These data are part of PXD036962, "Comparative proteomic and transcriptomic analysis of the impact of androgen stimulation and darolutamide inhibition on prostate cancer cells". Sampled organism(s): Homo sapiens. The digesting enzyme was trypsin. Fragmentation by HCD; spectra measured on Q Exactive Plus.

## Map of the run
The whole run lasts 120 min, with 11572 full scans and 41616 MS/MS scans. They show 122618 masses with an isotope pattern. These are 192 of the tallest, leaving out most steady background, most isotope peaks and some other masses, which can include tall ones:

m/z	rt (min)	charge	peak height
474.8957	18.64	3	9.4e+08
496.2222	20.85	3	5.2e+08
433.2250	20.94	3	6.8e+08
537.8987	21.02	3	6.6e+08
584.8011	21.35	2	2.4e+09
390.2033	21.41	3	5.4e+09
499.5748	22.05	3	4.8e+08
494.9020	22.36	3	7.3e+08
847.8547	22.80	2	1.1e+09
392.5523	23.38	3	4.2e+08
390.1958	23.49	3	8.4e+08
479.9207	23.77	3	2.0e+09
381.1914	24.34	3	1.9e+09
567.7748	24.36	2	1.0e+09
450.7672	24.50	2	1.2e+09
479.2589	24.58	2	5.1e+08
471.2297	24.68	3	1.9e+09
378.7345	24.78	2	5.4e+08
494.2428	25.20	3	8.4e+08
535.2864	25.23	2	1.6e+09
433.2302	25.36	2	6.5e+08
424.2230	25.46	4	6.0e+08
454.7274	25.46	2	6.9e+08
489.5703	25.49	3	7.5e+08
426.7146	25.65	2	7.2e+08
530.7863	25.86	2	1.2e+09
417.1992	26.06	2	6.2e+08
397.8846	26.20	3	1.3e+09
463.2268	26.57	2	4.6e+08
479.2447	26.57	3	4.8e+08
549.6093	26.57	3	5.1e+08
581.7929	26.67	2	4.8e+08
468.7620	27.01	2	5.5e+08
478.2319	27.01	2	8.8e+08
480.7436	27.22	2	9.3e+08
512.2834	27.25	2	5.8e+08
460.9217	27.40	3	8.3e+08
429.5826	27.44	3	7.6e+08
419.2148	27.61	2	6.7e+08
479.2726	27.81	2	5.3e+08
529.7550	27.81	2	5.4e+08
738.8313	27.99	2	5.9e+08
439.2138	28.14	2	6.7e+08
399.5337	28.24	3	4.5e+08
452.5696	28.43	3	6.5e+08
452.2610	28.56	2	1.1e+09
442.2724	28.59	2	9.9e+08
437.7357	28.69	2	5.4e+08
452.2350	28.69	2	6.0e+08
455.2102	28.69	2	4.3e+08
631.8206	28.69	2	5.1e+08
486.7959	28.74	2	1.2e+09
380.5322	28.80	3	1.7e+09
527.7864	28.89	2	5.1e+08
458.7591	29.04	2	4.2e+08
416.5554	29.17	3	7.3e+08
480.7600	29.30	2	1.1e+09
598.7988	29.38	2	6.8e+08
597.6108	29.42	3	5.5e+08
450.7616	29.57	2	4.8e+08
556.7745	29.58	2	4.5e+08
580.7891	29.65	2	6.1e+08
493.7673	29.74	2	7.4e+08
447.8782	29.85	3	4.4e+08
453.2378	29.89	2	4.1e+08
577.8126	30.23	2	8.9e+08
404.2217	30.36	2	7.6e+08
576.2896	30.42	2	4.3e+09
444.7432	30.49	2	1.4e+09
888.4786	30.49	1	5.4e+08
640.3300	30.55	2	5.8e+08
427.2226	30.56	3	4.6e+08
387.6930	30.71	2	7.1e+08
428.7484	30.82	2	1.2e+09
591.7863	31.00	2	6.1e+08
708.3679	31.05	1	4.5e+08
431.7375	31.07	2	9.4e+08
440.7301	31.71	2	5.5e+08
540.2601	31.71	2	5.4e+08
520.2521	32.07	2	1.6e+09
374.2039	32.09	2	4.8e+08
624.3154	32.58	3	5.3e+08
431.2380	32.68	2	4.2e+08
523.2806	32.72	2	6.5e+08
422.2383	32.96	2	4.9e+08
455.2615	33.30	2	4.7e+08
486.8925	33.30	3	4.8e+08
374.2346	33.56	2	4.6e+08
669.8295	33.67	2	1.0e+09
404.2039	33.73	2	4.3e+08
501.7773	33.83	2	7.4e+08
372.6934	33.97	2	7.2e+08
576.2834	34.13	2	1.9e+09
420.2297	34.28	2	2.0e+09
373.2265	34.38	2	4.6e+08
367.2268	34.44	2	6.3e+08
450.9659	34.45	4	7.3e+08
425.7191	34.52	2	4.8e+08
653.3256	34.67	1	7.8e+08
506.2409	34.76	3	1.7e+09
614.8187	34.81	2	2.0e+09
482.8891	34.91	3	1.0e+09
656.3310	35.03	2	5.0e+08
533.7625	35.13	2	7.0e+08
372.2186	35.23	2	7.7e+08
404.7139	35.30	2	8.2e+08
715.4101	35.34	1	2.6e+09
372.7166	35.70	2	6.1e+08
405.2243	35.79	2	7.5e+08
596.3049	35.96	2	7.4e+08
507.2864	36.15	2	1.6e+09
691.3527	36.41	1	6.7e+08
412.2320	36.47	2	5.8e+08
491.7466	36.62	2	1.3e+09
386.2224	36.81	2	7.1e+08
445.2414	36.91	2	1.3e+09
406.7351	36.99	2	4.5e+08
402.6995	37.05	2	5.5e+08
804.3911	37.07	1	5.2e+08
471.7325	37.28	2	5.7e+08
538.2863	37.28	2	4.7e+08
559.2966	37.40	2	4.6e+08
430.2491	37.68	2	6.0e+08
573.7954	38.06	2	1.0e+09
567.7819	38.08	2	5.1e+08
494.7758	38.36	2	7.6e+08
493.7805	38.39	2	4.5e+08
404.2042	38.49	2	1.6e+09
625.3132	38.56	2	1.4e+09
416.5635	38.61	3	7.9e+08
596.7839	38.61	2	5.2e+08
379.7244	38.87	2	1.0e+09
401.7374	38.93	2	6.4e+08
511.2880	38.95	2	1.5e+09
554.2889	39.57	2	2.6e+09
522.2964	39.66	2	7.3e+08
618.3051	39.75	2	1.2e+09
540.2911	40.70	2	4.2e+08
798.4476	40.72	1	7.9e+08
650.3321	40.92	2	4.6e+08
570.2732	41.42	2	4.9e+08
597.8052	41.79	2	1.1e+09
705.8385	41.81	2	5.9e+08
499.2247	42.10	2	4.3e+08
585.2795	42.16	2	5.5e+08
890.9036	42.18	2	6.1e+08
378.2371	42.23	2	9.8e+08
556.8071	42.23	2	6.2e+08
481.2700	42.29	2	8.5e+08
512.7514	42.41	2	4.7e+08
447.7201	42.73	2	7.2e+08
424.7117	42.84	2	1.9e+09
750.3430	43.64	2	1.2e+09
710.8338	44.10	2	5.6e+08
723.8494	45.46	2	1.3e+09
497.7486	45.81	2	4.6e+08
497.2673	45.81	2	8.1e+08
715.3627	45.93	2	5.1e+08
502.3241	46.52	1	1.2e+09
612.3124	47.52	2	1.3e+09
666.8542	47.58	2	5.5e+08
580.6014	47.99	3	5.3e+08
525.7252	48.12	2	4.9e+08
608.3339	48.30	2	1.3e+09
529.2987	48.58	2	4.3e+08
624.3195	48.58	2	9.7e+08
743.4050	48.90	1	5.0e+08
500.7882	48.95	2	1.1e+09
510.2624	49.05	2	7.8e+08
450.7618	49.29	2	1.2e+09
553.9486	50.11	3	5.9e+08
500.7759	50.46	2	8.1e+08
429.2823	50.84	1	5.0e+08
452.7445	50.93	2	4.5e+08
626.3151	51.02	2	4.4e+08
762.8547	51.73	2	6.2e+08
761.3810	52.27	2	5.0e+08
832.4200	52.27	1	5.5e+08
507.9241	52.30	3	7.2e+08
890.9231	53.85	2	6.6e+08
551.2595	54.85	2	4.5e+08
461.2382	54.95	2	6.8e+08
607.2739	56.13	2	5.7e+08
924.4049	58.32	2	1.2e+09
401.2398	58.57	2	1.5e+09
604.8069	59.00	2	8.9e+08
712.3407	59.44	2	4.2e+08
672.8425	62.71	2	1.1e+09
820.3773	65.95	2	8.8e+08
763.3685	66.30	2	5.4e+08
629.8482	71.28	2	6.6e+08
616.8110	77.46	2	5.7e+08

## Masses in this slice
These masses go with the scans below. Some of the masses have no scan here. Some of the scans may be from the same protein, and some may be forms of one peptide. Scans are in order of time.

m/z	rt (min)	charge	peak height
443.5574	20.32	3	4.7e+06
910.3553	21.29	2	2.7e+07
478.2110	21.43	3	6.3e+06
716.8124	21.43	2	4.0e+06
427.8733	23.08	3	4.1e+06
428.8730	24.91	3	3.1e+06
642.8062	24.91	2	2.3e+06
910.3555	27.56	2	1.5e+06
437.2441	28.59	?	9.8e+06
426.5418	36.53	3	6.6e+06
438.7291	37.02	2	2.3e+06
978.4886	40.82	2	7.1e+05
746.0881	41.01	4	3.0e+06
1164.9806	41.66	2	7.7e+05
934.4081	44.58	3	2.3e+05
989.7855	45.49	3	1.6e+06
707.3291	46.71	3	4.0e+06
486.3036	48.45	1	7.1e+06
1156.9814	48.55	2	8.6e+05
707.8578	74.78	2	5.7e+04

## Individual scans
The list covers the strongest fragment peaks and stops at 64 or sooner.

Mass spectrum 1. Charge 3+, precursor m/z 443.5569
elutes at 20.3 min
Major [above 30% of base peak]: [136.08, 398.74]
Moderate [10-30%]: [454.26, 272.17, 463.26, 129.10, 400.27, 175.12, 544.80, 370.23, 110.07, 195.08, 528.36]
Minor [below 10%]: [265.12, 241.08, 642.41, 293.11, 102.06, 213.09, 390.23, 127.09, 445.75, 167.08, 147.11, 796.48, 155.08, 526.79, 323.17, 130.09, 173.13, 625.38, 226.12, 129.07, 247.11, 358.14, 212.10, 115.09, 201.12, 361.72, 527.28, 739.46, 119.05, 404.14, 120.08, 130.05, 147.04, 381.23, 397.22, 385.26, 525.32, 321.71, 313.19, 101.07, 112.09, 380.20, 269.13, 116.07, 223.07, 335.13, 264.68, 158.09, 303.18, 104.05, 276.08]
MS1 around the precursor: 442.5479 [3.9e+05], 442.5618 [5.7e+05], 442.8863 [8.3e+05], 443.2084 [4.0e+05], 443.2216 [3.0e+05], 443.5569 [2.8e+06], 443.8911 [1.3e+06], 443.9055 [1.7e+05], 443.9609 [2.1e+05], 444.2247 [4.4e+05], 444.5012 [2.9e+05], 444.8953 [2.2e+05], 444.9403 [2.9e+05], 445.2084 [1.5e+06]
Best match: EE(-18.01)YEGPNKKPR
Certainty: 55%
Competing matches: E(-18.01)EYEGPNKKPR, probability 30%
Too few site-determining ions to place the modification firmly.
Source protein: Splicing factor, proline- and glutamine-rich (SFPQ, P23246)
Peak identities for the leading candidate:
a1 102.06
imm R-NH3 112.09
int GP-CO 127.09
imm Y 136.08
int GP 155.08
y1-NH3 158.09
y1 175.12
int PN 212.10
a2 213.09
b2-H2O 223.07
b2 241.08
y4++ 264.68
int YE-CO 265.12
int GPN 269.13
y2 272.17
int YE 293.11
y5-NH3++ 313.19
y5++ 321.71
y6-NH3++ 361.72
y6++ 370.23
y7-NH3++ 390.23
int GPNK 397.22
y7++ 398.74
y3 400.27
b3 404.14
y8-H2O++ 454.26
y8++ 463.26
y4 528.36
y9++ 544.80
y5-NH3 625.38
y5 642.41
y6 739.46
y7 796.48

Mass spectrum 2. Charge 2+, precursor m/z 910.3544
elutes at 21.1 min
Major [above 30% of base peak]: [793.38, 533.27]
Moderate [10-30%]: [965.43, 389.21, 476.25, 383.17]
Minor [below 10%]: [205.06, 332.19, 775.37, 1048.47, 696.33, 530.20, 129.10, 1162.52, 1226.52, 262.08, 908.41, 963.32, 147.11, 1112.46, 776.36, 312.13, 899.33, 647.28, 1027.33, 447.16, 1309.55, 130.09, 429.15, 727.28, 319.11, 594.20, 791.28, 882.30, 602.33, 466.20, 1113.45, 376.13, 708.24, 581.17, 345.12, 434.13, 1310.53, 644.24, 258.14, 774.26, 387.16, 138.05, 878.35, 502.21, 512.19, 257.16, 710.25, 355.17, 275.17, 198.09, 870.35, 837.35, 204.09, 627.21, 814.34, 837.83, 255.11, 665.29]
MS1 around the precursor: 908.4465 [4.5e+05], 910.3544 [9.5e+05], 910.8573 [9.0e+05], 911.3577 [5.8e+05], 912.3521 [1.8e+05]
Best match: M(+15.99)GGGGAM(+31.99)NMGDPYGSGGQK
Certainty: 65%
Competing matches: M(+15.99)GGGGAMNM(+31.99)GDPYGSGGQK, probability 25%
Too few site-determining ions to place the modification firmly.
Source protein: Splicing factor, proline- and glutamine-rich (SFPQ, P23246)
Peak identities for the leading candidate:
y1-H2O 129.10
y1-NH3 130.09
y1 147.11
b3-CH4SO 198.09
b2 205.06
b4-CH4SO 255.11
y2-H2O 257.16
y2-NH3 258.14
b3 262.08
y2 275.17
b5-CH4SO 312.13
b4 319.11
y3 332.19
b5 376.13
b6-CH4SO 383.17
y4 389.21
b6-H2O 429.15
b6 447.16
y5 476.25
y6 533.27
y7 696.33
y8-H2O 775.37
y8-NH3 776.36
b9-CH4SO 791.28
y8 793.38
y9 908.41
b11-CH4SO 963.32
y10 965.43
b11 1027.33

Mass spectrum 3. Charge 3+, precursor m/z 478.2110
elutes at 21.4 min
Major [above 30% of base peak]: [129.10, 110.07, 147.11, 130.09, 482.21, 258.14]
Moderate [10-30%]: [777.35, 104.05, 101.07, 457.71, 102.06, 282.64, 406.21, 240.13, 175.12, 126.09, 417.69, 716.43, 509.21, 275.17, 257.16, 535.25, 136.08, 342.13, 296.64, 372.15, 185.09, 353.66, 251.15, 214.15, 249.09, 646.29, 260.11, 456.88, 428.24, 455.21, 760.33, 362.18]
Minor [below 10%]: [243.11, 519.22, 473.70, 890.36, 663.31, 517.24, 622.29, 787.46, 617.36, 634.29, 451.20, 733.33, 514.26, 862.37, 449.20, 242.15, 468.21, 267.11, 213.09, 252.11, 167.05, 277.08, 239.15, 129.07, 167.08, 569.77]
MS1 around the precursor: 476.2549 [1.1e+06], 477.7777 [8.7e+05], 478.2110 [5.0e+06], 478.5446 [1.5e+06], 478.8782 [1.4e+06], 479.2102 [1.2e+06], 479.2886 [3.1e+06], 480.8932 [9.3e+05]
Best match: M(+15.99)EELHNQEMQK
Certainty: 99%
Competing matches: -
Source protein: Splicing factor, proline- and glutamine-rich (SFPQ, P23246)
Peak identities:
imm Q 101.07
imm E 102.06
imm M 104.05
imm H 110.07
y1-H2O 129.10
y1-NH3 130.09
y1 147.11
b2-CH4SO 213.09
int NQ 243.11
a2 249.09
int LH 251.15
int HN 252.11
y2-H2O 257.16
y2-NH3 258.14
int MQ 260.11
y2 275.17
b2 277.08
b3-CH4SO 342.13
int NQE 372.15
y3 406.21
y7-NH3++ 449.20
b4-CH4SO 455.21
precursor-CH4SO+++ 456.88
y7++ 457.71
int HNQE 509.21
y4-H2O 517.24
y4 535.25
y9-H2O++ 569.77
y10-H2O++ 634.29
y5-NH3 646.29
y5 663.31
y6-NH3 760.33
y6 777.35

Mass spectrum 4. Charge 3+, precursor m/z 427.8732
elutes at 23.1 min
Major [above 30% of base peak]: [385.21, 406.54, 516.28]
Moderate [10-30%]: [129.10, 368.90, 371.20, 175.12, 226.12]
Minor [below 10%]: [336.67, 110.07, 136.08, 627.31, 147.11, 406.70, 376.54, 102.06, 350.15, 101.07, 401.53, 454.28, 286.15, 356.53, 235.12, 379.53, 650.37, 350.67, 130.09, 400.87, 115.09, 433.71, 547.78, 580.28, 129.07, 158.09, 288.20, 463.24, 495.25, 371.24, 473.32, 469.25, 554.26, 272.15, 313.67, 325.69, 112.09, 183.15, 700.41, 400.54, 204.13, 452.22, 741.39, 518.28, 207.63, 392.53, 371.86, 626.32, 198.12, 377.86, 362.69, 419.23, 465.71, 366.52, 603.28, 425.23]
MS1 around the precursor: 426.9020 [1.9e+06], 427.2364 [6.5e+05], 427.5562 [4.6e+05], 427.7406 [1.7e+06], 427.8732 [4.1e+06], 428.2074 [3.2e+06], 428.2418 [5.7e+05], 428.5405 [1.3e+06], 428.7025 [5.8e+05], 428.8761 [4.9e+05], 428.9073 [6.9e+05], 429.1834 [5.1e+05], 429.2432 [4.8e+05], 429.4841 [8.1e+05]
Best match: RREEEM(+15.99)M(+15.99)IR
Certainty: 90%
Competing matches: -
Source protein: Splicing factor, proline- and glutamine-rich (SFPQ, P23246)
Peak identities:
imm E 102.06
imm R-NH3 112.09
y1-NH3 158.09
y1 175.12
b4++ 286.15
y2 288.20
b5++ 350.67
y3-CH4SO 371.24
precursor-CH4SO+++ 406.54
b3-NH3 425.23
y4-CH4SO 518.28
b4-NH3 554.26

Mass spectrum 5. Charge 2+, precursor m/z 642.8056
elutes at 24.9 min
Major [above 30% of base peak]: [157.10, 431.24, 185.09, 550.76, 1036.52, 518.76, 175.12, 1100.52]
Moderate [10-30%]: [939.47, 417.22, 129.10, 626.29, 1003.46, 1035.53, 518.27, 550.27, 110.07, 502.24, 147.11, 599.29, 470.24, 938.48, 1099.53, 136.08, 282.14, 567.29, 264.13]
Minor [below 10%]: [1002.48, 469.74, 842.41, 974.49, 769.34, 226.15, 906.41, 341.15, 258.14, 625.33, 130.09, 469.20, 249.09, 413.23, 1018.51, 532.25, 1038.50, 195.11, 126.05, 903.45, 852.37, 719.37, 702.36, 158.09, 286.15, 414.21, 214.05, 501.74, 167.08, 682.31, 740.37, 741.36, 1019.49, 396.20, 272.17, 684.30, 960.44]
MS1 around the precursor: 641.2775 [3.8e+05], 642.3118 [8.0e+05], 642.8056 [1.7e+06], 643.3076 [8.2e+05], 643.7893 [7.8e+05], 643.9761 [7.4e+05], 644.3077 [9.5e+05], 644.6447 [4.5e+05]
Best match: SPPPGM(+15.99)GLN(+0.98)QNR
Certainty: 90%
Competing matches: SPPPGM(+15.99)GLNQN(+0.98)R, probability 5%
Too few site-determining ions to place the modification firmly.
Source protein: Splicing factor, proline- and glutamine-rich (SFPQ, P23246)
Peak identities for the leading candidate:
a2 157.10
y1-NH3 158.09
b2-H2O 167.08
y1 175.12
b2 185.09
int PP 195.11
b3-H2O 264.13
b3 282.14
y3 417.22
y9-CH4SO++ 470.24
y9++ 502.24
y10-CH4SO++ 518.76
y4 532.25
y10++ 550.76
y11-CH4SO++ 567.29
y11++ 599.29
y6 702.36
y8-CH4SO 842.41
y8 906.41
y9-CH4SO 939.47
y9 1003.46
y10-CH4SO 1036.52
y10 1100.52

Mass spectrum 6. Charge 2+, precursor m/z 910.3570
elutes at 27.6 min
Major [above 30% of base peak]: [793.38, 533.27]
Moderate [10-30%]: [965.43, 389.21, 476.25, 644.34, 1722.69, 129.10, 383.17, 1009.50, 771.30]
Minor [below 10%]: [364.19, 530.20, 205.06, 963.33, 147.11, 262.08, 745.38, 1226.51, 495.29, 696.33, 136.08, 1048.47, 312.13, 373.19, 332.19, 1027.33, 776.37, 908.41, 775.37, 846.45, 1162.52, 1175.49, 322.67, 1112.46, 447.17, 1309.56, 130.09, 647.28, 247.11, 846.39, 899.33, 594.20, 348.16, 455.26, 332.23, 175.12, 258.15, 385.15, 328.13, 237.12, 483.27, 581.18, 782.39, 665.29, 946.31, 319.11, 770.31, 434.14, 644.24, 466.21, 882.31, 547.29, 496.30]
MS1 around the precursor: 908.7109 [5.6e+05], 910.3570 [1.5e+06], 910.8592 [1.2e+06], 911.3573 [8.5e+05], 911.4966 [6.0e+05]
Best match: M(+15.99)GGGGAM(+31.99)NMGDPYGSGGQK
Certainty: 50%
Competing matches: MGGGGAM(+31.99)NM(+15.99)GDPYGSGGQK, probability 20%; M(+15.99)GGGGAMNM(+31.99)GDPYGSGGQK, probability 15%
Too few site-determining ions to place the modification firmly.
Source protein: Splicing factor, proline- and glutamine-rich (SFPQ, P23246)
Peak identities for the leading candidate:
y1-H2O 129.10
y1-NH3 130.09
imm Y 136.08
y1 147.11
b2 205.06
y2-NH3 258.15
b3 262.08
b5-CH4SO 312.13
b4 319.11
y3 332.19
b6-CH4SO 383.17
y4 389.21
b6 447.17
y5 476.25
y6 533.27
y7 696.33
y16-NH3++ 771.30
y8-H2O 775.37
y8-NH3 776.37
y8 793.38
y9 908.41
b11-CH4SO 963.33
y10 965.43
b11 1027.33

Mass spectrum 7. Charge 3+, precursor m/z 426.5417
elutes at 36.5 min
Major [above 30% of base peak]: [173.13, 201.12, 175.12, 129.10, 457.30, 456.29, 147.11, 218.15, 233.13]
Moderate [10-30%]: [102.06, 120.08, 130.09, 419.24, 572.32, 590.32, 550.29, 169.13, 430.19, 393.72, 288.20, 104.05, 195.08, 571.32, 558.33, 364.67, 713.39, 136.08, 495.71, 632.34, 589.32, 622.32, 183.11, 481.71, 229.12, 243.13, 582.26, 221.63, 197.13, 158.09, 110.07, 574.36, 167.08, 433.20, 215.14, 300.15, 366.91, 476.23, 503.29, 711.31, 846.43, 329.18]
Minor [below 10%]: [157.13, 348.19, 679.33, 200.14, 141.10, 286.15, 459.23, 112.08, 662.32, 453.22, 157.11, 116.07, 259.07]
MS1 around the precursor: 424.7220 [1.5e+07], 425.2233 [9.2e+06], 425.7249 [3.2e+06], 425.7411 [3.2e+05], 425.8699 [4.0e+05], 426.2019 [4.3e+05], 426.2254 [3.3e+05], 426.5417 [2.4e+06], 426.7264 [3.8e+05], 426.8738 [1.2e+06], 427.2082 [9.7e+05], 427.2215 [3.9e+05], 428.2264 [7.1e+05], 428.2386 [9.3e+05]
Best match: (+27.99)-RREEEMMIR
Certainty: 70%
Competing matches: -
Source protein: Splicing factor, proline- and glutamine-rich (SFPQ, P23246), if the peptide is right
Peak identities:
imm E 102.06
imm M 104.05
a1 157.11
y1-NH3 158.09
y1 175.12
y2 288.20
b4++ 300.15
b5++ 364.67
y3 419.24
b6++ 430.19
b3-NH3 453.22
b7++ 495.71
y4 550.29
b4-NH3 582.26
y5 679.33
b5-NH3 711.31

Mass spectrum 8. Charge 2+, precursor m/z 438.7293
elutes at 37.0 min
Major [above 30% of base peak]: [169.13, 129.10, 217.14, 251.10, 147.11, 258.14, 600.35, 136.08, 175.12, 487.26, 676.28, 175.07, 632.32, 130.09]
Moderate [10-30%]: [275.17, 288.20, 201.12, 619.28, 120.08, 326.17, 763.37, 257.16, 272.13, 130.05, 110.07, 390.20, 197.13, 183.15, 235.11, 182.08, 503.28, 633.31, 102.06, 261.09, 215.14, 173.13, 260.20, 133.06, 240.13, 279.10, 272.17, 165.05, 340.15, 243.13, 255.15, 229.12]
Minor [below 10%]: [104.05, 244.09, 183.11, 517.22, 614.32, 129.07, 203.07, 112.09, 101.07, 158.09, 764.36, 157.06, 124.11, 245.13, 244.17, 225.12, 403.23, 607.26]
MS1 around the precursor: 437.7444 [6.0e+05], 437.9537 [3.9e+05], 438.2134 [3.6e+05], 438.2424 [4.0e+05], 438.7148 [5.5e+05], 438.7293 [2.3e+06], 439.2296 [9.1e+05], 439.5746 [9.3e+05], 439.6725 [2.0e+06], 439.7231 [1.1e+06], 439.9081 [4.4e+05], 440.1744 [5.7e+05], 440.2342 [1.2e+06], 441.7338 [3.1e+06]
Best match: LMEIDQK
Certainty: 99%
Competing matches: -
Source protein: Engulfment and cell motility protein 1 (ELMO1, Q92556)
Peak identities:
imm Q 101.07
imm E 102.06
imm M 104.05
y1-H2O 129.10
y1-NH3 130.09
y1 147.11
a2 217.14
b2 245.13
y2-H2O 257.16
y2-NH3 258.14
y2 275.17
y3 390.20
b4 487.26
y4 503.28
y5-H2O 614.32
y5 632.32
y6 763.37

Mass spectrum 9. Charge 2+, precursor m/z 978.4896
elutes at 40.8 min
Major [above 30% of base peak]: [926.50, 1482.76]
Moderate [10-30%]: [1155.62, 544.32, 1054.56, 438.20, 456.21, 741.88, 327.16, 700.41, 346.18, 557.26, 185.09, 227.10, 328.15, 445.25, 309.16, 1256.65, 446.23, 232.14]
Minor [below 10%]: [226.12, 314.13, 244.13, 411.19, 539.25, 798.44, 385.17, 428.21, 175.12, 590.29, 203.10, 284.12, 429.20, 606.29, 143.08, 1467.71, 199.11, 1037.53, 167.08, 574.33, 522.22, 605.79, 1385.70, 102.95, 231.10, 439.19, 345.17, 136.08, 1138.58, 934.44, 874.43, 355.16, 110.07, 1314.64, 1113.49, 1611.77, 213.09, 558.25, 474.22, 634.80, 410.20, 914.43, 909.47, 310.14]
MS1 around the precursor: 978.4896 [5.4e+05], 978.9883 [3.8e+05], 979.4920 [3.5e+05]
Best match: AATTEPETTQPEGVVVNGR
Certainty: 99%
Competing matches: -
Source protein: Beta-adducin (ADD2, P35612)
Peak identities:
b2 143.08
y1 175.12
int TT-H2O 185.09
int EP-CO 199.11
int TT 203.10
int TE-H2O 213.09
b3-H2O 226.12
int EP 227.10
int TE 231.10
y2 232.14
b3 244.13
int PEG 284.12
int TEP-H2O 310.14
b4-H2O 327.16
int TEP 328.15
b4 345.17
y3 346.18
int QPE 355.16
int TTQP 428.21
int TTEP 429.20
y4 445.25
a5 446.23
b5-H2O 456.21
b5 474.22
y5 544.32
int PETTQ 557.26
y7 700.41
y14++ 741.88
y9-NH3 909.47
y9 926.50
y10-NH3 1037.53
y10 1054.56
y11-NH3 1138.58
y11 1155.62
y12 1256.65
y13 1385.70
y14 1482.76

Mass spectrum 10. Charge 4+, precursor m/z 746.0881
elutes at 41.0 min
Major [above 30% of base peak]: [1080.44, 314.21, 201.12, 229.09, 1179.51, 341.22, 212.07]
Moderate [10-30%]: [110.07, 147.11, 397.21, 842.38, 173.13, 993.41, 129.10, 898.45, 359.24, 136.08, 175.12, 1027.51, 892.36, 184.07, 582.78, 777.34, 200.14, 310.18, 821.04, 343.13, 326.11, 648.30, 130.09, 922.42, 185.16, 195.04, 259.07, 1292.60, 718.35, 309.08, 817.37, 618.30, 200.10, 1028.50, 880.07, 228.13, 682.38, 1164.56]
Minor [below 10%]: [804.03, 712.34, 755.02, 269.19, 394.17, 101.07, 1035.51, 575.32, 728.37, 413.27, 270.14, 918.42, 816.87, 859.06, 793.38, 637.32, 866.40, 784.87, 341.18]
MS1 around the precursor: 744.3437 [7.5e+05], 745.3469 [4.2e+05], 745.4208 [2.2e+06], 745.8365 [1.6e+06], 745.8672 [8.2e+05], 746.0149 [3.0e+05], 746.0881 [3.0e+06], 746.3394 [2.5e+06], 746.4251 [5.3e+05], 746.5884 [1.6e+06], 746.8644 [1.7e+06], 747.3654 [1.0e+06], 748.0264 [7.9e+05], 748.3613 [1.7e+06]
Best match: NNNIDM(+15.99)EVERPSNSEAHETDTAISYK via the M+1 peak
Certainty: 98%
Competing matches: -
Source protein: Cordon-bleu protein-like 1 (COBLL1, Q53SF7)
Peak identities:
imm H 110.07
y1-H2O 129.10
y1-NH3 130.09
imm Y 136.08
y1 147.11
b2-NH3 212.07
b2 229.09
y2 310.18
b3-NH3 326.11
b3 343.13
y3 397.21
y10++ 582.78
y11++ 618.30
y6 682.38
y20+++ 755.02
y21+++ 804.03
y22+++ 842.38
y16-H2O++ 866.40
y23+++ 880.07
y8 898.45
y10 1164.56

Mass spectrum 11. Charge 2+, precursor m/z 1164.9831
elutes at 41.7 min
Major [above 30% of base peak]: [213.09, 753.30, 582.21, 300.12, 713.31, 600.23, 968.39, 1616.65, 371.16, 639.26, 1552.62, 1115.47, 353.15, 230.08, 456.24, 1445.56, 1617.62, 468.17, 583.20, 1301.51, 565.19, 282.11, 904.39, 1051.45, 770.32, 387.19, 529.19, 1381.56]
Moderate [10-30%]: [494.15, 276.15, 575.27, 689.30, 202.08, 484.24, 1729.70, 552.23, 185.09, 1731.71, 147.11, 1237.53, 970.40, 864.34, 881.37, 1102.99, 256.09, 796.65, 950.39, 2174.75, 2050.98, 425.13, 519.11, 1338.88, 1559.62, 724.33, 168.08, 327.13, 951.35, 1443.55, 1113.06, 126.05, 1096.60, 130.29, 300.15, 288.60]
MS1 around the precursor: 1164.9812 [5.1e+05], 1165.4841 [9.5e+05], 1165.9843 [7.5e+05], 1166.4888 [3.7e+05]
Best match: NDPDSALGNGSGEFSQNSM(+15.99)EEK
Certainty: 99%
Competing matches: -
Source protein: Cordon-bleu protein-like 1 (COBLL1, Q53SF7)
Peak identities:
y1 147.11
int DP-CO 185.09
a2 202.08
int DP 213.09
b2 230.08
y2 276.15
int PDS-H2O 282.11
int PDS 300.12
b3 327.13
int PDSA 371.16
y3-H2O 387.19
b4-NH3 425.13
int PDSAL 484.24
b5 529.19
y4 552.23
y5-CH4SO 575.27
b6-H2O 582.21
b6-NH3 583.20
b6 600.23
y5 639.26
b7 713.31
y6 753.30
y7-NH3 864.34
y7 881.37
y8-CH4SO 904.39
y8-H2O 950.39
y8 968.39
y9 1115.47
y11-CH4SO 1237.53
y13 1445.56
y14 1559.62
y15 1616.65

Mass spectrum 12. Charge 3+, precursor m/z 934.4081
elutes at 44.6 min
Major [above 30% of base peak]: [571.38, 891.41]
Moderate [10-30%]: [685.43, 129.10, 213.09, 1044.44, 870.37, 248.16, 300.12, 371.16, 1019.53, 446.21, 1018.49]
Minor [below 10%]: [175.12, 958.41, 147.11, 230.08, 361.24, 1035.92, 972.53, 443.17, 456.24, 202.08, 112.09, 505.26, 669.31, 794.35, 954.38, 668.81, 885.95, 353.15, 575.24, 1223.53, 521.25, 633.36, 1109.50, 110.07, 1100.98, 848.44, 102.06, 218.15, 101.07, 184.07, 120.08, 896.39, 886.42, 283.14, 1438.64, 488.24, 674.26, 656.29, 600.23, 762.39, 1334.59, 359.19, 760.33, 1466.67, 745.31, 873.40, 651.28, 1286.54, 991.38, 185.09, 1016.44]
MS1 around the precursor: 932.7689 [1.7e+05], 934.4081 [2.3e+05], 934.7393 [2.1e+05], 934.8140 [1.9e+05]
Best match: NDPDSALGN(+0.98)GSGEFSQNSMEEKQETK via the M+1 peak
Certainty: 85%
Competing matches: -
Source protein: Cordon-bleu protein-like 1 (COBLL1, Q53SF7)
Peak identities:
imm Q 101.07
imm E 102.06
imm F 120.08
y1-H2O 129.10
y1 147.11
a2 202.08
b2 230.08
y2 248.16
y3-H2O 359.19
int PDSA 371.16
y4-NH3 488.24
y4 505.26
b6 600.23
y5 633.36
y6 762.39
y17++ 958.41
y19-NH3++ 1035.92
y19++ 1044.44
y20++ 1100.98
y9 1109.50
y10 1223.53
y11-NH3 1334.59
y12 1438.64

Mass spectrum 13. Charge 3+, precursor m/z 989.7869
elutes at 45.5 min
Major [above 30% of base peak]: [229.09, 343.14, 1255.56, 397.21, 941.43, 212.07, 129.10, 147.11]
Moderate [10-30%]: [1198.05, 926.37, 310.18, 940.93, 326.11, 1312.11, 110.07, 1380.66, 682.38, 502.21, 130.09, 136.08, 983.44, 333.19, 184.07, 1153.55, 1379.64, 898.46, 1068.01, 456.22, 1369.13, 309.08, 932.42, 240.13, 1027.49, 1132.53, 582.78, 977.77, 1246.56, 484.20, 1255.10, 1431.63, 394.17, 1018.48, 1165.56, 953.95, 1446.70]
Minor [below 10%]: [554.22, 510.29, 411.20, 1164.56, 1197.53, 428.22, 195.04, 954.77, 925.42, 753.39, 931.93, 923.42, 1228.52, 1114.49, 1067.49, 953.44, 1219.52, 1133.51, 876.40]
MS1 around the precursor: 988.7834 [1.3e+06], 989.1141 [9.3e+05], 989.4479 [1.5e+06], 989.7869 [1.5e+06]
Best match: NNNIDMEVERPSN(+0.98)SEAHETDTAISYK via the M+2 peak
Certainty: 90%
Competing matches: -
Source protein: Cordon-bleu protein-like 1 (COBLL1, Q53SF7)
Peak identities:
imm H 110.07
y1-H2O 129.10
y1-NH3 130.09
imm Y 136.08
y1 147.11
b2-NH3 212.07
b2 229.09
y2 310.18
b3-NH3 326.11
b3 343.14
y3 397.21
a4 428.22
b4 456.22
y4 510.29
b5-NH3 554.22
y10++ 582.78
y6 682.38
y8 898.46
y17++ 953.95
precursor-NH3+++ 983.44
y18++ 1018.48
y9 1027.49
y19++ 1068.01
y20++ 1132.53
y10 1164.56
y10 isotope 1165.56
b10-H2O 1197.53
y21++ 1198.05
b22-H2O++ 1219.52
b22++ 1228.52
y22-H2O++ 1246.56
y22++ 1255.56
y23++ 1312.11
y24++ 1369.13

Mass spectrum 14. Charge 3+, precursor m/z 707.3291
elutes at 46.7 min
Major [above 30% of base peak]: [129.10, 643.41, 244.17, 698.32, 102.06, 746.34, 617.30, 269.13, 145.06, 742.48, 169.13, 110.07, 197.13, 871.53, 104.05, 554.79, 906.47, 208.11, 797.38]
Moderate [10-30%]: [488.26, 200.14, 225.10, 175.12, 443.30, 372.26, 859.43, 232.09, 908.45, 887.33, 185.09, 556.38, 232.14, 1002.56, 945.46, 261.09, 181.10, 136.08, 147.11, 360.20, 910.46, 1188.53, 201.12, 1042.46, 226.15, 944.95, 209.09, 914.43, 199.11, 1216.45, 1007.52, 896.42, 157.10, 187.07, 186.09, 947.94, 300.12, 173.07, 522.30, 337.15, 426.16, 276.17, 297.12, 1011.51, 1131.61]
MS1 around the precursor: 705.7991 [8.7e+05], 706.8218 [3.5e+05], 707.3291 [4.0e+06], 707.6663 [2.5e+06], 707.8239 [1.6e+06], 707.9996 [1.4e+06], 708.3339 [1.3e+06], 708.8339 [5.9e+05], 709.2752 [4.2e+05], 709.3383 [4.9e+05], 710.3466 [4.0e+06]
Best match: SGSPSDNSGAEEMEVSLAKPK
Certainty: 99%
Competing matches: -
Source protein: RAC-alpha serine/threonine-protein kinase (AKT1, P31749)
Peak identities:
imm E 102.06
imm M 104.05
y1-H2O 129.10
b2 145.06
y1 147.11
y2-H2O 226.15
b3 232.09
y2 244.17
int PSD 300.12
y3 372.26
y4 443.30
y5 556.38
y6 643.41
y7 742.48
y8 871.53
y17++ 896.42
y18++ 944.95
y18++ isotope 945.46
y9 1002.56
y10 1131.61

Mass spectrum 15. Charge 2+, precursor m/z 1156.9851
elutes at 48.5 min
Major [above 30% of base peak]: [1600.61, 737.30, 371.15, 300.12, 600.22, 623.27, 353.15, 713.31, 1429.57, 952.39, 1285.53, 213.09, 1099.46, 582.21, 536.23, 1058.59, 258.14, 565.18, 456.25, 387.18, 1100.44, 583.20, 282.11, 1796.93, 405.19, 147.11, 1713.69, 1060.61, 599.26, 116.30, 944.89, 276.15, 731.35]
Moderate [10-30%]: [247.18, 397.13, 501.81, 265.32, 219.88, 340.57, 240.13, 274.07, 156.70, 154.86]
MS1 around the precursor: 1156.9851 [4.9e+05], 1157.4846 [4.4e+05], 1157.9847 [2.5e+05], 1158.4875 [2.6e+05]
Against scan 11, the neutral mass is about 16.00 Da lighter. Recurring here: that scan's b6, b7, y1 and y2. Moved by the same mass: scan 11's y4 to 536.23, y5 to 623.27, y6 to 737.30, y8 to 952.39, y9 to 1099.46.
Best match: NDPDSALGNGSGEFSQNSMEEK
Certainty: 99%
Competing matches: -
Source protein: Cordon-bleu protein-like 1 (COBLL1, Q53SF7)
Peak identities:
y1 147.11
int DP 213.09
y2-H2O 258.14
y2 276.15
int PDSA 371.15
y3-H2O 387.18
y3 405.19
y4 536.23
b6-H2O 582.21
b6-NH3 583.20
b6 600.22
y5 623.27
b7 713.31
y6 737.30
y8 952.39
y9 1099.46
y11 1285.53
y13 1429.57

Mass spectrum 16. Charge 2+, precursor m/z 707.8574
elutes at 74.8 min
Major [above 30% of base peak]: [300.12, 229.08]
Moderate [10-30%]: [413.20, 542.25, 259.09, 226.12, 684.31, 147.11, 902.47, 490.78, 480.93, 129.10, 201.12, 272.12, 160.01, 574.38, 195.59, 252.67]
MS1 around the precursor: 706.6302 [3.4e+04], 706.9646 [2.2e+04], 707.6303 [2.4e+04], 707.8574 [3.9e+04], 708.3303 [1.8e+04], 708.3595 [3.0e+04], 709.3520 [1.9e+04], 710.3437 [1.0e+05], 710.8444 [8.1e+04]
Best match: (+27.99)-EAALEAAVLNKEE
Certainty: 40%
Competing matches: -
Source protein: Constitutive coactivator of PPAR-gamma-like protein 1 (FAM120A, Q9NZB2), if the peptide is right
Peak identities:
b2 229.08
y2-H2O 259.09
a3 272.12
b3 300.12
b4 413.20
b5 542.25

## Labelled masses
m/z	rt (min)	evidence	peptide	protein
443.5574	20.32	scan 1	EE(-18.01)YEGPNKKPR (site uncertain)	SFPQ
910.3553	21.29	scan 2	M(+15.99)GGGGAM(+31.99)NMGDPYGSGGQK (site uncertain)	SFPQ
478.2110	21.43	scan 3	M(+15.99)EELHNQEMQK	SFPQ
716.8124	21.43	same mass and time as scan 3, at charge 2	M(+15.99)EELHNQEMQK	SFPQ
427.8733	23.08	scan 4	RREEEM(+15.99)M(+15.99)IR	SFPQ
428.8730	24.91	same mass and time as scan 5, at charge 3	SPPPGM(+15.99)GLN(+0.98)QNR (site uncertain)	SFPQ
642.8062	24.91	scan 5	SPPPGM(+15.99)GLN(+0.98)QNR (site uncertain)	SFPQ
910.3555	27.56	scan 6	M(+15.99)GGGGAM(+31.99)NMGDPYGSGGQK (site uncertain)	SFPQ
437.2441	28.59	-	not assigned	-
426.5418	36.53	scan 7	(+27.99)-RREEEMMIR (uncertain)	SFPQ, if the peptide is right
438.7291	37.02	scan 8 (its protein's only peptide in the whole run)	LMEIDQK	ELMO1 (rests on one peptide)
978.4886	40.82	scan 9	AATTEPETTQPEGVVVNGR	ADD2
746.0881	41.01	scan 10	NNNIDM(+15.99)EVERPSNSEAHETDTAISYK via the M+1 peak	COBLL1
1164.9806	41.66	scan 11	NDPDSALGNGSGEFSQNSM(+15.99)EEK	COBLL1
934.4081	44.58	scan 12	NDPDSALGN(+0.98)GSGEFSQNSMEEKQETK via the M+1 peak	COBLL1
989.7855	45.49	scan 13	NNNIDMEVERPSN(+0.98)SEAHETDTAISYK via the M+2 peak	COBLL1
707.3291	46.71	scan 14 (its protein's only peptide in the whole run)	SGSPSDNSGAEEMEVSLAKPK	AKT1 (rests on one peptide)
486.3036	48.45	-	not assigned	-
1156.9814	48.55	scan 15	NDPDSALGNGSGEFSQNSMEEK	COBLL1
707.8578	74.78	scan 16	(+27.99)-EAALEAAVLNKEE (only a guess)	FAM120A, if the peptide is right

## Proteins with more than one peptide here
- Scans 1, 2, 3, 4, 5 and 6: 5 peptides of Splicing factor, proline- and glutamine-rich (SFPQ, P23246). These scans cover residues 33-44, 549-559, 573-581, 612-630 and 696-706 of its 707 residues. Scan 7 may belong here too.
- Scans 10, 11, 12, 13 and 15: 3 peptides of Cordon-bleu protein-like 1 (COBLL1, Q53SF7). These scans cover residues 457-482 and 552-577 of its 1128 residues.